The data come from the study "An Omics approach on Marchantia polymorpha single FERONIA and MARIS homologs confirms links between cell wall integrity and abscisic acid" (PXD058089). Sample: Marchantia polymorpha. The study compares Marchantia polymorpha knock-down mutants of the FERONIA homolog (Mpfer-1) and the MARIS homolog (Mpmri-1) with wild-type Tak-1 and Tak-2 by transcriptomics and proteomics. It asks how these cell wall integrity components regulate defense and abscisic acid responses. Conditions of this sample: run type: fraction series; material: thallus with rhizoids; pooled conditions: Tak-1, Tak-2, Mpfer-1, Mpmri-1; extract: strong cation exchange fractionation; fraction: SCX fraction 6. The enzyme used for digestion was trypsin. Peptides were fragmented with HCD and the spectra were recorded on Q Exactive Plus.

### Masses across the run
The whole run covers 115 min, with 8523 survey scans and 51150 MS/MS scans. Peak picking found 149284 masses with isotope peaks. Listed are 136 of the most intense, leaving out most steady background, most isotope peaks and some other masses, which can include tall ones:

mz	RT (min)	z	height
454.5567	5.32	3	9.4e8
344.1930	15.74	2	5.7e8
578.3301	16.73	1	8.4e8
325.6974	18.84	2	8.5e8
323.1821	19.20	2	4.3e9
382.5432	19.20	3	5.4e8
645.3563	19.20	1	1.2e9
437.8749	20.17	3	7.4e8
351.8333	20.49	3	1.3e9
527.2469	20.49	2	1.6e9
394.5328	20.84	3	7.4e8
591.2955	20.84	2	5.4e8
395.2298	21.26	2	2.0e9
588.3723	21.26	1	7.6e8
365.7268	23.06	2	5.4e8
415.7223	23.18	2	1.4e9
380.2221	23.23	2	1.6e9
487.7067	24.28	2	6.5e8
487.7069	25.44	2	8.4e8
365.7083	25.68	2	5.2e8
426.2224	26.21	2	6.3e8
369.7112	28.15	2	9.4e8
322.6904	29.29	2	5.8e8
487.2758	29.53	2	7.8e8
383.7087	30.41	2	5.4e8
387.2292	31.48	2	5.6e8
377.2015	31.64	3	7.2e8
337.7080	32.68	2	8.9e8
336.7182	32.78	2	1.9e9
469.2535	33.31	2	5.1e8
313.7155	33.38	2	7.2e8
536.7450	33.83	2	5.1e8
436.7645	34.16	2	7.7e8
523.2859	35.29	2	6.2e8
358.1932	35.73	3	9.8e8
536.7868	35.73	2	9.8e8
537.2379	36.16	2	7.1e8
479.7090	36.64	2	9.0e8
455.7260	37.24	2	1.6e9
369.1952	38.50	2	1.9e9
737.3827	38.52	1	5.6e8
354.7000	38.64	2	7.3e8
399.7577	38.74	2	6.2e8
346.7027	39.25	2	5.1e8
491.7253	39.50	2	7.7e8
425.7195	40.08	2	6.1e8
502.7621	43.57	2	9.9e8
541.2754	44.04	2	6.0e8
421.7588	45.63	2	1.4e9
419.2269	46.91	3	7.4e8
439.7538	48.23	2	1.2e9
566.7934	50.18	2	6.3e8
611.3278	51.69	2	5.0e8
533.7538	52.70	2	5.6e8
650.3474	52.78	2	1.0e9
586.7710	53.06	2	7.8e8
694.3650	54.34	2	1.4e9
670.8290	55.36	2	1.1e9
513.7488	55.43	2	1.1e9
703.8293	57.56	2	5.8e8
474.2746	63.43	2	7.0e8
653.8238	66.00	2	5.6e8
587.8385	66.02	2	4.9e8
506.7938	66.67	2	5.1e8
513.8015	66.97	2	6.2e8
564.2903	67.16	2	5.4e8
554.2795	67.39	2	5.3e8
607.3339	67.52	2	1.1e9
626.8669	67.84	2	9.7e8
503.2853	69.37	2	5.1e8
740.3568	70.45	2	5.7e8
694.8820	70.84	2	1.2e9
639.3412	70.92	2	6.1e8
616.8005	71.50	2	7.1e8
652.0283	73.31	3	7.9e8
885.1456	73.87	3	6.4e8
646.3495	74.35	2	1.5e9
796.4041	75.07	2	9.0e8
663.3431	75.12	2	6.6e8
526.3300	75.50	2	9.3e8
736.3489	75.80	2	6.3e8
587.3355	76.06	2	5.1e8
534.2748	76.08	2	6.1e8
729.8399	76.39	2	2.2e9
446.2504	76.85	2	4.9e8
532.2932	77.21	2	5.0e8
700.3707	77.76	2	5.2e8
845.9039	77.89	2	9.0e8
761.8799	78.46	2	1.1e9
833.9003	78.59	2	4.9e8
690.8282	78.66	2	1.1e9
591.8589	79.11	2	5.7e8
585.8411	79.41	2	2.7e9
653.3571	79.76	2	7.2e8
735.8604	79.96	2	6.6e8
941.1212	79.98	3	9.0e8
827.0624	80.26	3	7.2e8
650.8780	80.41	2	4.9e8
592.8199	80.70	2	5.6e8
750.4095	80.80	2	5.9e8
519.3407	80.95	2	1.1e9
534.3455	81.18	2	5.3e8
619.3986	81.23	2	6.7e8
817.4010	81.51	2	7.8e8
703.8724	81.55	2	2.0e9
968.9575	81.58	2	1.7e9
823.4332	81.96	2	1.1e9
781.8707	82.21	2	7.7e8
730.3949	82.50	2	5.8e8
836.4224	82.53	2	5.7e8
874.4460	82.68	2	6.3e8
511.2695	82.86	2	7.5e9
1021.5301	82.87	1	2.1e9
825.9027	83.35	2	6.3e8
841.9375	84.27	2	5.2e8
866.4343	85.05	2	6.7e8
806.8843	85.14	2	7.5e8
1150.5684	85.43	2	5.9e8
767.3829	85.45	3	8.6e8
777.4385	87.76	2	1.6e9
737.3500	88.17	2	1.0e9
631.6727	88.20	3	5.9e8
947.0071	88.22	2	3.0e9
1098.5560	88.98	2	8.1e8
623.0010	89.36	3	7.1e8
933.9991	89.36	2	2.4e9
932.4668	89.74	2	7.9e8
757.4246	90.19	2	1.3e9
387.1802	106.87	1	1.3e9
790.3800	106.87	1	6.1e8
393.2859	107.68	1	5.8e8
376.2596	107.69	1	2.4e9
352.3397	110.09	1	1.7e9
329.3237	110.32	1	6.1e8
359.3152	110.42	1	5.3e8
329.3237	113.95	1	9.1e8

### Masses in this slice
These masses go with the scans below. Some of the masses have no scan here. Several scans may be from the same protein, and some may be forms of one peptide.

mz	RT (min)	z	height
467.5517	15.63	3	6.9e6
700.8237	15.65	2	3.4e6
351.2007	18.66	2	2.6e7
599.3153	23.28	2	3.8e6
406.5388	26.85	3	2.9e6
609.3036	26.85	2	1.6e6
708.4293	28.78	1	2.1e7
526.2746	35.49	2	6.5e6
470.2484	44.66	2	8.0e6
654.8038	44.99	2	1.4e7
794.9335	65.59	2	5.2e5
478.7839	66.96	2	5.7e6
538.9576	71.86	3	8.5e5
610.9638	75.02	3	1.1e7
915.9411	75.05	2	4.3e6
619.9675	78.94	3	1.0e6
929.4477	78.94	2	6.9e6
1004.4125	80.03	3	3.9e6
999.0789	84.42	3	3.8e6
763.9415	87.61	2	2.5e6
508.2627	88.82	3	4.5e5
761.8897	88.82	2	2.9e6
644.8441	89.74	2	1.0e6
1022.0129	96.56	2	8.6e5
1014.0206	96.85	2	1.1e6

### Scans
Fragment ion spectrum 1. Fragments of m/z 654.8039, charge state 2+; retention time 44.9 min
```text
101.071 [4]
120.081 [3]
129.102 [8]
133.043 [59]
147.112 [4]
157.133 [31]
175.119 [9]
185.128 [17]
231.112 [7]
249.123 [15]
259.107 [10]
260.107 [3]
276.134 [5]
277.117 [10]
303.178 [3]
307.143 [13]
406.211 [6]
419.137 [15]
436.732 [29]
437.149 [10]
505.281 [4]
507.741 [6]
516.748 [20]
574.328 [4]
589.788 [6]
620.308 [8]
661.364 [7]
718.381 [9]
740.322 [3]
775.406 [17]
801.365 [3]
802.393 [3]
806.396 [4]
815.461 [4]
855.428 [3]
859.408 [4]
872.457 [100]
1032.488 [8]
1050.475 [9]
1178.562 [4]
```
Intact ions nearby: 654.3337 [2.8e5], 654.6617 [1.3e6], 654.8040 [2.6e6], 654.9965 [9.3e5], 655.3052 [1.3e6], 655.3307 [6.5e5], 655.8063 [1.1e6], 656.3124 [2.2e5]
Fragment ions: y1 +R at 175.119, y2 +Q at 303.178, y5 +SAL at 574.328, y6 +S at 661.364, y7 +G at 718.381, y8 +G at 775.406, y9 +P at 872.457, y9²⁺ at 436.732, y10 +C[+57.0215] at 1032.488, y10²⁺ at 516.748, b2 +EF at 277.117, b3 +C[+57.0215] at 437.149, y9-NH3 at 855.428, y10-H2O²⁺ at 507.741, b2-H2O at 259.107, b3-H2O at 419.137, a2 at 249.123, internal AL-CO at 157.133, internal AL at 185.128, imm. Q at 101.071, imm. F at 120.081, imm. C(cam) at 133.043
Putative peptide: EFC[+57.0215]PGGSSALQR
Probability correct: 99%

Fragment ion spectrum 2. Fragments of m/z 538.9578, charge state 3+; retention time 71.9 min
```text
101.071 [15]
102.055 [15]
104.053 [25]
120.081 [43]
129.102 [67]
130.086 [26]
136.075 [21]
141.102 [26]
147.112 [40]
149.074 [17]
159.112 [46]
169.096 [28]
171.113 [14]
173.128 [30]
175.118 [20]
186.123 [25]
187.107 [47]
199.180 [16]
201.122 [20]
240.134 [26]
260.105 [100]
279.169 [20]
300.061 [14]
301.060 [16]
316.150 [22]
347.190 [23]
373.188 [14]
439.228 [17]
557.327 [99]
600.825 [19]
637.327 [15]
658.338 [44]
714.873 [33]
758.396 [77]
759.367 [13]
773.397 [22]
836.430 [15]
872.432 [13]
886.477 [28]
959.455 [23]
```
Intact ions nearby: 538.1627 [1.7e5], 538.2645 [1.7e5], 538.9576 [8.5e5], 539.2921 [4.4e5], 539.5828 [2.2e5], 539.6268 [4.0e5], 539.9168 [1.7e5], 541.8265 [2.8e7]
Fragment ions: y1 +K at 147.112, y3 +AE at 347.190, y5 +PL at 557.327, y5²⁺ at 279.169, y7 +TD at 773.397, y8 +L at 886.477, y11²⁺ +EGK at 600.825, y12²⁺ +D at 658.338, y12³⁺ at 439.228, y14²⁺ +SL at 758.396, b2 +VS at 187.107, y1-H2O at 129.102, y1-NH3 at 130.086, b2-H2O at 169.096, a2 at 159.112, internal SL-CO at 173.128, internal GK at 186.123, internal SL at 201.122, internal SLD at 316.150, imm. E at 102.055
Putative peptide: VSLDEGKLTDPLAEK
Probability correct: 99%

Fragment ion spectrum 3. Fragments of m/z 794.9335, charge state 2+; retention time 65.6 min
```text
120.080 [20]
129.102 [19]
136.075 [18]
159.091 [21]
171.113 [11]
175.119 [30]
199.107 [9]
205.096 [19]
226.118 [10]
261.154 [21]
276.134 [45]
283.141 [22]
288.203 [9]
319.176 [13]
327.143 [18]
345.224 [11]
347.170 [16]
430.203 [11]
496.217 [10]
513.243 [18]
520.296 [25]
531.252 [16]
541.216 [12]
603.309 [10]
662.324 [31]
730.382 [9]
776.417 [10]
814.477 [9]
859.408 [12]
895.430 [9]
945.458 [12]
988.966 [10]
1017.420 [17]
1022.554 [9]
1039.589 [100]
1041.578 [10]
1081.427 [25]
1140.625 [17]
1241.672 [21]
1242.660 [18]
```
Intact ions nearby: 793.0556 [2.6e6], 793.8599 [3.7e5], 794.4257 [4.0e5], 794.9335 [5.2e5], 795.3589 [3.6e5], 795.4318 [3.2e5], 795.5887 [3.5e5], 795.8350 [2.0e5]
Fragment ions: y2 +NK at 261.154, y7 at 814.477, y9 +PQ at 1039.589, y9²⁺ at 520.296, y10 +T at 1140.625, y11 +T at 1241.672, b2 +FG at 205.096, b3 +A at 276.134, b4 +A at 347.170, y1-H2O at 129.102, y9-NH3 at 1022.554, b5-H2O at 430.203, b6-H2O at 531.252, a4 at 319.176, internal TP-CO at 171.113, internal TP at 199.107, internal PQ at 226.118, imm. F at 120.080
Putative peptide: FGAATTPQAQQLLNK picked at isotope +1
Probability correct: 99%

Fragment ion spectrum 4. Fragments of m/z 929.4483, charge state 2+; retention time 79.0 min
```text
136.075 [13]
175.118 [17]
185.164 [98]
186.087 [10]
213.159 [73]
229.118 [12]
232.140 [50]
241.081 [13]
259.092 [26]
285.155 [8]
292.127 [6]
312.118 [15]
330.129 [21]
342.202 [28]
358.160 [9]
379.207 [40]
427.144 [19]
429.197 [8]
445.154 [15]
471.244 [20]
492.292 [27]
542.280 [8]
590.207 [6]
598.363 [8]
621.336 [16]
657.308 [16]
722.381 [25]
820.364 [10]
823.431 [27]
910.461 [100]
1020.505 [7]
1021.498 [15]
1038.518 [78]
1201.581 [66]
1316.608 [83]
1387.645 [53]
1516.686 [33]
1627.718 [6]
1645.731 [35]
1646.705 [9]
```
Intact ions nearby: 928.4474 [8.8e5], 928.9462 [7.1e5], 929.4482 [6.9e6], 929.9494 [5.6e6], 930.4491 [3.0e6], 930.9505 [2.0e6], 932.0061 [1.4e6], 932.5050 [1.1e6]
Fragment ions: y1 +R at 175.118, y2 +G at 232.140, y3 +F at 379.207, y4 +L at 492.292, y5 +E at 621.336, y6 +T at 722.381, y7 +T at 823.431, y8 +S at 910.461, y9 +Q at 1038.518, y10 +Y at 1201.581, y11 +D at 1316.608, y12 +A at 1387.645, y13 +E at 1516.686, y14 +E at 1645.731, b2 +LV at 213.159, b3 +E at 342.202, b4 +E at 471.244, b5 +A at 542.280, b6 +D at 657.308, b7 +Y at 820.364, y9-H2O at 1020.505, y9-NH3 at 1021.498, y14-H2O at 1627.718, a2 at 185.164, internal VE at 229.118, internal EE-H2O at 241.081, internal EE at 259.092, internal YQ at 292.127, internal EEA-H2O at 312.118, internal EEA at 330.129, internal VEE at 358.160, internal VEEA at 429.197, internal EEAD at 445.154, imm. Y at 136.075
Putative peptide: LVEEADYQSTTELFGR
Probability correct: 99%

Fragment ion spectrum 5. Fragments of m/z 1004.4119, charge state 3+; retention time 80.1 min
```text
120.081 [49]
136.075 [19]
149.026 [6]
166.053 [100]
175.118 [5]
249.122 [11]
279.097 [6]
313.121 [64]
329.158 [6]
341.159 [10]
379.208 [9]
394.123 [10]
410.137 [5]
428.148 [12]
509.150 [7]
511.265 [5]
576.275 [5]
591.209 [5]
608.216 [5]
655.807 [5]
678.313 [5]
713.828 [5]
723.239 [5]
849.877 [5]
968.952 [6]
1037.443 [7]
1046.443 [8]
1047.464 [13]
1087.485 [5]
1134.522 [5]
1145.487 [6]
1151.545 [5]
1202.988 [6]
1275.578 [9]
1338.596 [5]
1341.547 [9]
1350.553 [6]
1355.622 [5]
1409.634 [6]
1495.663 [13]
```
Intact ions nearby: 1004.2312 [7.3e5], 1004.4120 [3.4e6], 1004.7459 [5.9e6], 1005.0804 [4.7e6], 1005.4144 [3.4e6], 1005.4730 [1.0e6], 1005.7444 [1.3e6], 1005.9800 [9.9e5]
Fragment ions: y1 +M[+15.9949] at 166.053, y2 +F at 313.121, y3 +D at 428.148, y4 +Y at 591.209, b3 +QLH at 379.208, b10²⁺ at 576.275, b12 +GF at 1355.622, b12²⁺ at 678.313, b13²⁺ +A at 713.828, b16²⁺ +TGN at 849.877, b19²⁺ +YDD at 1046.443, y2-CH4SO at 249.122, y3-H2O at 410.137, b12-NH3 at 1338.596, b13-NH3 at 1409.634, b19-H2O²⁺ at 1037.443, b24-NH3²⁺ at 1341.547, internal YD at 279.097, internal YDD at 394.123, internal DDYD at 509.150, imm. F at 120.081, imm. Y at 136.075
Putative peptide: QLHVDKAEDDGFATGNYDDVDDYDFM[+15.9949]
Probability correct: 90%

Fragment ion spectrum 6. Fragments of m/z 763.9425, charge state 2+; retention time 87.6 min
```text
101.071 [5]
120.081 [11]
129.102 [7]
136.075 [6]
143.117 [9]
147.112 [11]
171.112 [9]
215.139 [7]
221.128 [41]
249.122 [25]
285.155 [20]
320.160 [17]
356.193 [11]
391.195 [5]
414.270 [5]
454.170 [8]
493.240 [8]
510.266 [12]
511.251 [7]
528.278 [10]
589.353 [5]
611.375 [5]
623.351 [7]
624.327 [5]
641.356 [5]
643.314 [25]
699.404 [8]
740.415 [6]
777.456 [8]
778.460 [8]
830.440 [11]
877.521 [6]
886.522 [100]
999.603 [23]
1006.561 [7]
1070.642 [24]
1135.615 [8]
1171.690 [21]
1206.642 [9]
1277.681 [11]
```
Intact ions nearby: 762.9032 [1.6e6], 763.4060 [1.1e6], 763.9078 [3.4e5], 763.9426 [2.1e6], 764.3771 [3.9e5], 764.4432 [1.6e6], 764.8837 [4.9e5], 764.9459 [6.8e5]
Fragment ions: y1 +K at 147.112, y5 at 589.353, y8 +PSL at 886.522, y9 +I at 999.603, y10 +A at 1070.642, y11 +T at 1171.690, b2 +GL at 171.112, b3 +N at 285.155, b4 +A at 356.193, b6 +TA at 528.278, b7 +I at 641.356, y1-H2O at 129.102, b6-H2O at 510.266, b6-NH3 at 511.251, b7-H2O at 623.351, b7-NH3 at 624.327, a2 at 143.117, internal PSLSLL at 611.375
Putative peptide: GLNATAIPSLSLLEK
Probability correct: 99%

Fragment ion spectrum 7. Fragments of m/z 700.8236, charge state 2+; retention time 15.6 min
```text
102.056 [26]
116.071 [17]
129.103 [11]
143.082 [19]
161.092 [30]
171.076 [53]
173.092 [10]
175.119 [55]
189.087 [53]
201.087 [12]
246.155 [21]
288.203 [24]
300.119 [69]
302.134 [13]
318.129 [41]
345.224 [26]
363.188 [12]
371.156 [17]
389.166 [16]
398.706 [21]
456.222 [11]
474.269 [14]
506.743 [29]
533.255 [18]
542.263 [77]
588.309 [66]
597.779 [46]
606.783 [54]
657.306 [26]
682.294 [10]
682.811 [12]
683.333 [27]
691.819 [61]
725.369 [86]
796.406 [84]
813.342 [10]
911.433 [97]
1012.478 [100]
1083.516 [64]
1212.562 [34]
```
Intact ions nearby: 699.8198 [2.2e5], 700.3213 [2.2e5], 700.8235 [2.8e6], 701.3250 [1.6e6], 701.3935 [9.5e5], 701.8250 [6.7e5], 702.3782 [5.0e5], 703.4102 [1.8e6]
Fragment ions: y1 +R at 175.119, y2 +A at 246.155, y3 +V at 345.224, y4 +E at 474.269, y5 +N at 588.309, y6 +H at 725.369, y6²⁺ at 363.188, y7 +A at 796.406, y7²⁺ at 398.706, y8 +D at 911.433, y8²⁺ at 456.222, y9 +T at 1012.478, y9²⁺ at 506.743, y10 +A at 1083.516, y10²⁺ at 542.263, y11 +E at 1212.562, y11²⁺ at 606.783, y12²⁺ +T at 657.306, b2 +ST at 189.087, b3 +E at 318.129, b4 +A at 389.166, b8 at 813.342, y10-H2O²⁺ at 533.255, y11-H2O²⁺ at 597.779, b2-H2O at 171.076, b3-H2O at 300.119, b4-H2O at 371.156, a2 at 161.092, prec-H2O²⁺ at 691.819, internal AT at 173.092, internal EA at 201.087, internal TEA at 302.134, imm. E at 102.056
Putative peptide: STEATDAHNEVAR
Probability correct: 99%

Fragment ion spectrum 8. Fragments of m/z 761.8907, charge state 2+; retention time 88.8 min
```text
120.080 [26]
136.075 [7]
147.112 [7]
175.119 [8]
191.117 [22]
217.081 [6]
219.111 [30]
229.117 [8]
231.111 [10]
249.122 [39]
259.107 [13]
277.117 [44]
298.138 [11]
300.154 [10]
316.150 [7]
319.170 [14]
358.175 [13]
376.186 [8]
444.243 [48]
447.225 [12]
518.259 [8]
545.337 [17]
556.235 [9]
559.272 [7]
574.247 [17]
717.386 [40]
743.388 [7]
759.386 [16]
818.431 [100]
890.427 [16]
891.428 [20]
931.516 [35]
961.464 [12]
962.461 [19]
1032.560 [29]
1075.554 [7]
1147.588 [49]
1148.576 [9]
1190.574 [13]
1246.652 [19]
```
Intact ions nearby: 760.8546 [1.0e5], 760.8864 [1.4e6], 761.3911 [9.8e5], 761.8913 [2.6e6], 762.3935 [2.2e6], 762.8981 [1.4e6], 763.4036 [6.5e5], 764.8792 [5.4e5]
Fragment ions: y1 +R at 175.119, y3 +GS at 319.170, y5 +LL at 545.337, y7 +GD at 717.386, y8 +T at 818.431, y9 +I at 931.516, y10 +T at 1032.560, y11 +D at 1147.588, y12 +V at 1246.652, b2 +EF at 277.117, b3 +V at 376.186, b2-H2O at 259.107, b3-H2O at 358.175, b5-H2O at 574.247, a2 at 249.122, internal DT at 217.081, internal DL at 229.117, internal VDT-H2O at 298.138, internal VDT at 316.150, imm. F at 120.080
Putative peptide: EFVDTITGDLLGSR
Probability correct: 99%
Likely also present: AFIDLAMSIDPAEK (2+), giving y1 at 147.112, b2 at 219.111, y4 at 444.243, y5 at 559.272, y7 at 759.386, y8 at 890.427, y9 at 961.464

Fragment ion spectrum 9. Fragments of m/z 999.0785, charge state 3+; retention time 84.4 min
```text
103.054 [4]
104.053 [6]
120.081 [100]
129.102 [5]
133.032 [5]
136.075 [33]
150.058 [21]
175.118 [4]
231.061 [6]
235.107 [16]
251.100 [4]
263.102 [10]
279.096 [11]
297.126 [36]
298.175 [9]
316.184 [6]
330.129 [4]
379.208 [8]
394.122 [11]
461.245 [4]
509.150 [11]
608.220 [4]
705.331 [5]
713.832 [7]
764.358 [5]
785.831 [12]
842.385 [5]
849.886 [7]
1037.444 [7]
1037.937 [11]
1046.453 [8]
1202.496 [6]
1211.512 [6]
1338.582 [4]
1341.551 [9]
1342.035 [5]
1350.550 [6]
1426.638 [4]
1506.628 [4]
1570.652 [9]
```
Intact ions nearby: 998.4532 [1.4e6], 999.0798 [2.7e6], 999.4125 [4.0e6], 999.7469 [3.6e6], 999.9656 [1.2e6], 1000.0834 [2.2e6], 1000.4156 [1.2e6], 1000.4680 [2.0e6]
Relative to scan 5, the neutral mass is about 16.00 Da lighter. Recurring here: that scan's b3, b13²⁺, b16²⁺ and b19²⁺. Shifted by that mass: that scan's y1 to 150.058, y2 to 297.126.
Fragment ions: y1 +M at 150.058, y2 +F at 297.126, b3 +QLH at 379.208, b8²⁺ at 461.245, b13²⁺ at 713.832, b14²⁺ +T at 764.358, b16²⁺ +GN at 849.886, b19²⁺ +YDD at 1046.453, b12-NH3 at 1338.582, b19-H2O²⁺ at 1037.444, b19-NH3²⁺ at 1037.937, b22-NH3²⁺ at 1202.496, internal DD at 231.061, internal DF-CO at 235.107, internal YD-CO at 251.100, internal DF at 263.102, internal YD at 279.096, internal DDV at 330.129, internal YDD at 394.122, internal DDYD at 509.150, imm. M at 104.053, imm. F at 120.081, imm. Y at 136.075
Putative peptide: QLHVDKAEDDGFATGNYDDVDDYDFM
Probability correct: 90%

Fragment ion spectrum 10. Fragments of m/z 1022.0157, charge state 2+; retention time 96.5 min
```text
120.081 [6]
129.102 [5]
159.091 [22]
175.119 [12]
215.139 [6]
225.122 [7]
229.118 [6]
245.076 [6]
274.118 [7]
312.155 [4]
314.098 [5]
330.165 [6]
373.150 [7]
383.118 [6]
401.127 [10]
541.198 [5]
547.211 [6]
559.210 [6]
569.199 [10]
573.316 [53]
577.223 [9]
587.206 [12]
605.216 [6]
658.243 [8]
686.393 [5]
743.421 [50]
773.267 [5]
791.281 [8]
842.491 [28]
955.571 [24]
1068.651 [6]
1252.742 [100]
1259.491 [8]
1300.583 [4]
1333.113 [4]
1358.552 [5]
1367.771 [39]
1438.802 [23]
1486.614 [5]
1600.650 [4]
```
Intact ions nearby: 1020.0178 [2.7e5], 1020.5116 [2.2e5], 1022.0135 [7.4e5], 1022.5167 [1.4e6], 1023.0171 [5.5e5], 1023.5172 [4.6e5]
Fragment ions: y1 +R at 175.119, y5 at 573.316, y6 +L at 686.393, y7 +G at 743.421, y8 +V at 842.491, y9 +L at 955.571, y10 +L at 1068.651, y12 +PS at 1252.742, y13 +D at 1367.771, y14 +A at 1438.802, b2 +ED at 245.076, b5 +SSW at 605.216, b7 +AD at 791.281, b12 at 1300.583, b3-H2O at 314.098, b4-H2O at 401.127, b5-H2O at 587.206, b6-H2O at 658.243, b7-H2O at 773.267, a5 at 577.223, internal SW at 274.118, internal WAD at 373.150, imm. W at 159.091
Putative peptide: EDSSWADPSLLVGLPMAVR
Probability correct: 99%

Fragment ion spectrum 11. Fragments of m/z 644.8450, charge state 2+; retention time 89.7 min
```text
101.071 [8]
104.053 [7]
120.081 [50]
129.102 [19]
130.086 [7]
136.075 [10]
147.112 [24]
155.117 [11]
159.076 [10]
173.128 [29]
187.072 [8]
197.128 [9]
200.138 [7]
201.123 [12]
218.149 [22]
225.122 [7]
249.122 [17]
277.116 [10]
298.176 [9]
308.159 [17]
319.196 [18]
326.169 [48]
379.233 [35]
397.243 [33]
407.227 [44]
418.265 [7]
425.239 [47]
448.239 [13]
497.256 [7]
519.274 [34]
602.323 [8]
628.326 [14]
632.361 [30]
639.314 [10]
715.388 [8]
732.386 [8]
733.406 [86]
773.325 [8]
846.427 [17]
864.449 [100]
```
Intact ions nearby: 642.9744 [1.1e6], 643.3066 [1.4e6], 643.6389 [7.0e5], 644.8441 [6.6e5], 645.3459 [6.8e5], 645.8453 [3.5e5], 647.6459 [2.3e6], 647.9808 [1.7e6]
Fragment ions: y1 +K at 147.112, y2 +A at 218.149, y3 +T at 319.196, y4 +E at 448.239, y5 +A at 519.274, y6 +L at 632.361, y7 +T at 733.406, y8 +M at 864.449, b2 +[-17.0265]-QL at 225.122, b3 +T at 326.169, b4 +V at 425.239, y1-H2O at 129.102, y1-NH3 at 130.086, y2-H2O at 200.138, y2-NH3 at 201.123, y8-H2O at 846.427, b3-H2O at 308.159, b4-H2O at 407.227, b6-H2O at 639.314, a2 at 197.128, a3 at 298.176, a4 at 397.243, imm. Q at 101.071, imm. M at 104.053
Putative peptide: [-17.0265]-QLTVMTLAETAK
Probability correct: 99%

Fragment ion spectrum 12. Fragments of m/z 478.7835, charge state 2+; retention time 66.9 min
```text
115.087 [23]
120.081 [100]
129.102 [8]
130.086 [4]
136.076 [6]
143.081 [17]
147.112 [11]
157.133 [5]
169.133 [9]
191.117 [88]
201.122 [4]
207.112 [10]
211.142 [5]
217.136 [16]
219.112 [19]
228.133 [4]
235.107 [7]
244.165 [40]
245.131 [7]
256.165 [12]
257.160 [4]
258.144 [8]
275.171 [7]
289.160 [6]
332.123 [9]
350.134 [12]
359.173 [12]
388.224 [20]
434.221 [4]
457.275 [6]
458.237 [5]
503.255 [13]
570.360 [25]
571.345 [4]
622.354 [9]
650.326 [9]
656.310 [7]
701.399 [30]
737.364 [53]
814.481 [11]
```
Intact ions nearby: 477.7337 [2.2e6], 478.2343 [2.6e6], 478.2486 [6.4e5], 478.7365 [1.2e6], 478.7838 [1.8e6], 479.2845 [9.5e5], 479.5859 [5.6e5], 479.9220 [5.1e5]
Fragment ions: y1 +K at 147.112, y2 +P at 244.165, y4 +NV at 457.275, y5 +L at 570.360, y6 +M at 701.399, y7 +L at 814.481, b2 +AA at 143.081, b3 +L at 256.165, y1-H2O at 129.102, y1-NH3 at 130.086, a2 at 115.087, internal MLN at 359.173
Putative peptide: AALMLNVPK
Probability correct: 99%

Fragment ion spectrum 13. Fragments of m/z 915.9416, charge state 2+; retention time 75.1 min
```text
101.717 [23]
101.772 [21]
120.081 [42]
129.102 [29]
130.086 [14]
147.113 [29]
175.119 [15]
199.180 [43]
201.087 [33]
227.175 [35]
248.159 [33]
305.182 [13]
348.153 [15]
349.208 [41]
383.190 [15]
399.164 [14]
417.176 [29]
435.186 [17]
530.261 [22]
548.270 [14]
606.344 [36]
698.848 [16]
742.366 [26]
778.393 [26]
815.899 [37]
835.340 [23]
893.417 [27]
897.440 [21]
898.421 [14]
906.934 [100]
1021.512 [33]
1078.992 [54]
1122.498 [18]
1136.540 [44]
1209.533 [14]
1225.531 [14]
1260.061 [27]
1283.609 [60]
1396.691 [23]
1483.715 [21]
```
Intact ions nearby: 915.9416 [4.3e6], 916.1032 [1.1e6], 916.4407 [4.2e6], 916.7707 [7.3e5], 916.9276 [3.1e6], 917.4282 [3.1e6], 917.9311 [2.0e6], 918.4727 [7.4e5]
Fragment ions: y1 +K at 147.113, y2 +T at 248.159, y3 +T at 349.208, y6 +GSI at 606.344, y8 +GD at 778.393, y9 +D at 893.417, y10 +K at 1021.512, y11 +D at 1136.540, y12 +F at 1283.609, y13 +L at 1396.691, y13²⁺ at 698.848, y14 +S at 1483.715, y14²⁺ at 742.366, y15²⁺ +F at 815.899, b2 +EA at 201.087, b3 +F at 348.153, b4 +S at 435.186, b5 +L at 548.270, b11 at 1225.531, y1-H2O at 129.102, y1-NH3 at 130.086, b4-H2O at 417.176, b5-H2O at 530.261, prec-H2O²⁺ at 906.934, imm. F at 120.081
Putative peptide: EAFSLFDKDGDGSITTK
Probability correct: 99%

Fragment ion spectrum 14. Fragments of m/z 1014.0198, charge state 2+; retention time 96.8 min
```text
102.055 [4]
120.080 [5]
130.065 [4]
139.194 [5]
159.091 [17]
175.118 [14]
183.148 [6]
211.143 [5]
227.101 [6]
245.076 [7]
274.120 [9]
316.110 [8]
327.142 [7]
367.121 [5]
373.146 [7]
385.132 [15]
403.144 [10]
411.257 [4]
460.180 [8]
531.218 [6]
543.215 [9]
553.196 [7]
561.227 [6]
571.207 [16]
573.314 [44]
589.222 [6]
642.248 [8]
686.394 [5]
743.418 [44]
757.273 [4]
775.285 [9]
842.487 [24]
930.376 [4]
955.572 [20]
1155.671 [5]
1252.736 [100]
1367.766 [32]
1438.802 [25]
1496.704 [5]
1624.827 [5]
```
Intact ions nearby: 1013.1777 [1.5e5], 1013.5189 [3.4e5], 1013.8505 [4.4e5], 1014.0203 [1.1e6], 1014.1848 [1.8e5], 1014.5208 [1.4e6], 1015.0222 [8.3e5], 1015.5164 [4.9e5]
Fragment ions: y1 +R at 175.118, y5 at 573.314, y6 +L at 686.394, y7 +G at 743.418, y8 +V at 842.487, y9 +L at 955.572, y12 +PSL at 1252.736, y13 +D at 1367.766, y14 +A at 1438.802, b2 +ED at 245.076, b3 +A at 316.110, b4 +S at 403.144, b5 +W at 589.222, b7 +AD at 775.285, b4-H2O at 385.132, b5-H2O at 571.207, b6-H2O at 642.248, b7-H2O at 757.273, a1 at 102.055, a5 at 561.227, internal LP-CO at 183.148, internal LP at 211.143, internal WAD at 373.146, internal PSLL at 411.257, internal DASW at 460.180, imm. W at 159.091
Putative peptide: EDASWADPSLLVGLPMAVR
Probability correct: 99%

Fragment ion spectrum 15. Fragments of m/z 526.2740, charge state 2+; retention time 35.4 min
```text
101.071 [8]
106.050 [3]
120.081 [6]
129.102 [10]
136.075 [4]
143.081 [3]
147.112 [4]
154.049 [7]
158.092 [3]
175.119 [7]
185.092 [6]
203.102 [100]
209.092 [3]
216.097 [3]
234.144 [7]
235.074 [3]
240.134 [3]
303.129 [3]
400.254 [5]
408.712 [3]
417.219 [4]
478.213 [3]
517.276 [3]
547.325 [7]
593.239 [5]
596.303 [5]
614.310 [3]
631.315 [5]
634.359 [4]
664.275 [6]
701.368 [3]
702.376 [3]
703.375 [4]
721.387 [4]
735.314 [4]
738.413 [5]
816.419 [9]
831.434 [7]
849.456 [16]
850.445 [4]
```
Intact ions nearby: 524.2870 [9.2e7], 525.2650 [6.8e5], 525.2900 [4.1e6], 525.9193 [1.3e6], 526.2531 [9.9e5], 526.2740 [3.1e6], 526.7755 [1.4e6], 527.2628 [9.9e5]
Fragment ions: y1 +S at 106.050, y2 +P at 203.102, b4 at 400.254, b5 +F at 547.325, b6 +S at 634.359, b7 +S at 721.387, b8 +Q at 849.456, y2-H2O at 185.092, b7-H2O at 703.375, b8-H2O at 831.434, prec-H2O²⁺ at 517.276, internal SQ at 216.097, internal SSQ at 303.129, imm. Q at 101.071, imm. F at 120.081
Putative peptide: KSLAFSSQPS
Probability correct: 99%

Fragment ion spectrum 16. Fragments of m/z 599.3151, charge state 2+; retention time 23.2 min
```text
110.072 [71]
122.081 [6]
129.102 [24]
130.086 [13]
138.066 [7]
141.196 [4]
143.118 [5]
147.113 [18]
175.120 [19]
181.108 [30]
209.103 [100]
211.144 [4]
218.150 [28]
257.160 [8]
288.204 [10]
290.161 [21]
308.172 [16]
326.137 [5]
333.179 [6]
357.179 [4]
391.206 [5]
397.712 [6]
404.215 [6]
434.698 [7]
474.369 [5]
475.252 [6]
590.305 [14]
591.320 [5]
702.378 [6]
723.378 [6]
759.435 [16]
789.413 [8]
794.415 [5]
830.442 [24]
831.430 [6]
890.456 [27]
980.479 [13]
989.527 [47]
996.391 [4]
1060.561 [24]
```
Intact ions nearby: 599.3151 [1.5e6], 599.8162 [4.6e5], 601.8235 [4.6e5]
Fragment ions: y1 +K at 147.113, y2 +A at 218.150, y3 +D at 333.179, y4 +A at 404.215, y5 +A at 475.252, y7 +LN at 702.378, y8 +S at 789.413, y9 +T at 890.456, y10 +V at 989.527, y11 +A at 1060.561, b2 +HA at 209.103, b3 +V at 308.172, b7 at 723.378, b8 +A at 794.415, b8²⁺ at 397.712, b10 +AD at 980.479, y1-H2O at 129.102, y1-NH3 at 130.086, b3-H2O at 290.161, b4-H2O at 391.206, b6-H2O at 591.320, a2 at 181.108, prec-H2O²⁺ at 590.305, imm. H at 110.072
Putative peptide: HAVTSLNAADAK
Probability correct: 99%

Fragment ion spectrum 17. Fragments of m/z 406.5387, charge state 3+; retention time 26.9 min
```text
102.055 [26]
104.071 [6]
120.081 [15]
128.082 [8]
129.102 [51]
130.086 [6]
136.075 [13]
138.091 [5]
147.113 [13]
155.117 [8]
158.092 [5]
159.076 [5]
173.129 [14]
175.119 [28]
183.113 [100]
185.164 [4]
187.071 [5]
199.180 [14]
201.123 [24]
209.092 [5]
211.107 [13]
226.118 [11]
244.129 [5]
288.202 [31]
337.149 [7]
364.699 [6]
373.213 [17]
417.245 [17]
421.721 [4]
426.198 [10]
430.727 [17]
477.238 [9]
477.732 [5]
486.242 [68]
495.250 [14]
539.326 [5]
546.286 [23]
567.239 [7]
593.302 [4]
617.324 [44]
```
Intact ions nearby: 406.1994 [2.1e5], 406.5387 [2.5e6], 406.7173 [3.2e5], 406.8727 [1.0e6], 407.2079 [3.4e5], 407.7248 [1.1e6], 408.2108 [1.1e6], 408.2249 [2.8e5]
Fragment ions: y1 +R at 175.119, y2 +L at 288.202, y3 +E at 417.245, y4 +E at 546.286, y5 +A at 617.324, y6²⁺ +K at 373.213, y7²⁺ +D at 430.727, y8²⁺ +E at 495.250, y1-NH3 at 158.092, y6-NH3²⁺ at 364.699, y7-H2O²⁺ at 421.721, y8-H2O²⁺ at 486.242, b2-H2O at 211.107, a1 at 102.055, a2 at 201.123, internal DK at 244.129
Putative peptide: EVEDKAEELR
Probability correct: 99%

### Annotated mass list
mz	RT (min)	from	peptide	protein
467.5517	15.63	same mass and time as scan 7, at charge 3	STEATDAHNEVAR	Uncharacterized protein (A0A176VDK1)
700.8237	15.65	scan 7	STEATDAHNEVAR	Uncharacterized protein (A0A176VDK1)
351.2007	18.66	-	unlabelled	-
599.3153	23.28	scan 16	HAVTSLNAADAK	Eukaryotic translation initiation factor 3 subunit J (A0AAF6BTD3)
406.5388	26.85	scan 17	EVEDKAEELR	PCI domain-containing protein (A0A176W3S2)
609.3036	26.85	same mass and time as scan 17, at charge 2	EVEDKAEELR	PCI domain-containing protein (A0A176W3S2)
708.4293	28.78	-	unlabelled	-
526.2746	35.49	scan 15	KSLAFSSQPS	Thioredoxin domain-containing protein (A0AAF6AXI0)
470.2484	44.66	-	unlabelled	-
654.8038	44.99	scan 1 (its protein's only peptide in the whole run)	EFC[+57.0215]PGGSSALQR	Uncharacterized protein (A0AAF6AL43) (rests on one peptide)
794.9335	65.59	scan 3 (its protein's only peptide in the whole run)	FGAATTPQAQQLLNK picked at isotope +1	ribonuclease P (A0AAF6B6W4) (rests on one peptide)
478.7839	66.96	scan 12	AALMLNVPK	Uncharacterized protein (A0A176VDK1)
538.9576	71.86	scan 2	VSLDEGKLTDPLAEK	Eukaryotic translation initiation factor 3 subunit J (A0AAF6BTD3)
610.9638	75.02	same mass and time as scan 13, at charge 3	EAFSLFDKDGDGSITTK	EF-hand domain-containing protein (A0AAF6AK43)
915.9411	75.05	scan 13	EAFSLFDKDGDGSITTK	EF-hand domain-containing protein (A0AAF6AK43)
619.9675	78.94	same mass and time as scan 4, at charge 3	LVEEADYQSTTELFGR	Eukaryotic translation initiation factor 3 subunit J (A0AAF6BTD3)
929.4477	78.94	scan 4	LVEEADYQSTTELFGR	Eukaryotic translation initiation factor 3 subunit J (A0AAF6BTD3)
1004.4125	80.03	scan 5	QLHVDKAEDDGFATGNYDDVDDYDFM[+15.9949]	Eukaryotic translation initiation factor 3 subunit J (A0AAF6BTD3)
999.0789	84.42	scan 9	QLHVDKAEDDGFATGNYDDVDDYDFM	Eukaryotic translation initiation factor 3 subunit J (A0AAF6BTD3)
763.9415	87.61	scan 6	GLNATAIPSLSLLEK	a variant or close relative of Uncharacterized protein (A0A176VDK1)
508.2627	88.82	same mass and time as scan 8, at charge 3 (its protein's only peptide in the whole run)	EFVDTITGDLLGSR	Putative GTP diphosphokinase RSH1, chloroplastic (A0A176VS56) (rests on one peptide)
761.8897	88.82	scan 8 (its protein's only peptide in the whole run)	EFVDTITGDLLGSR	Putative GTP diphosphokinase RSH1, chloroplastic (A0A176VS56) (rests on one peptide)
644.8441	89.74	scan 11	[-17.0265]-QLTVMTLAETAK	PCI domain-containing protein (A0A176W3S2)
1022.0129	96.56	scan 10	EDSSWADPSLLVGLPMAVR	a variant or close relative of Uncharacterized protein (A0A176VDK1)
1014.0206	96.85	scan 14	EDASWADPSLLVGLPMAVR	Uncharacterized protein (A0A176VDK1)

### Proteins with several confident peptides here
- Scans 2, 4, 5, 9 and 16: 4 peptides of Eukaryotic translation initiation factor 3 subunit J (Mp_6g18380, A0AAF6BTD3). These scans cover residues 69-83, 89-104, 153-164 and 196-221 of its 221 residues.
- Scans 6, 7, 10, 12 and 14: 5 peptides of Uncharacterized protein (AXG93_2482s1100, A0A176VDK1) or of its close relatives.
- Scans 11 and 17: 2 peptides of PCI domain-containing protein (AXG93_215s1240, A0A176W3S2). These scans cover residues 128-139 and 224-233 of its 374 residues.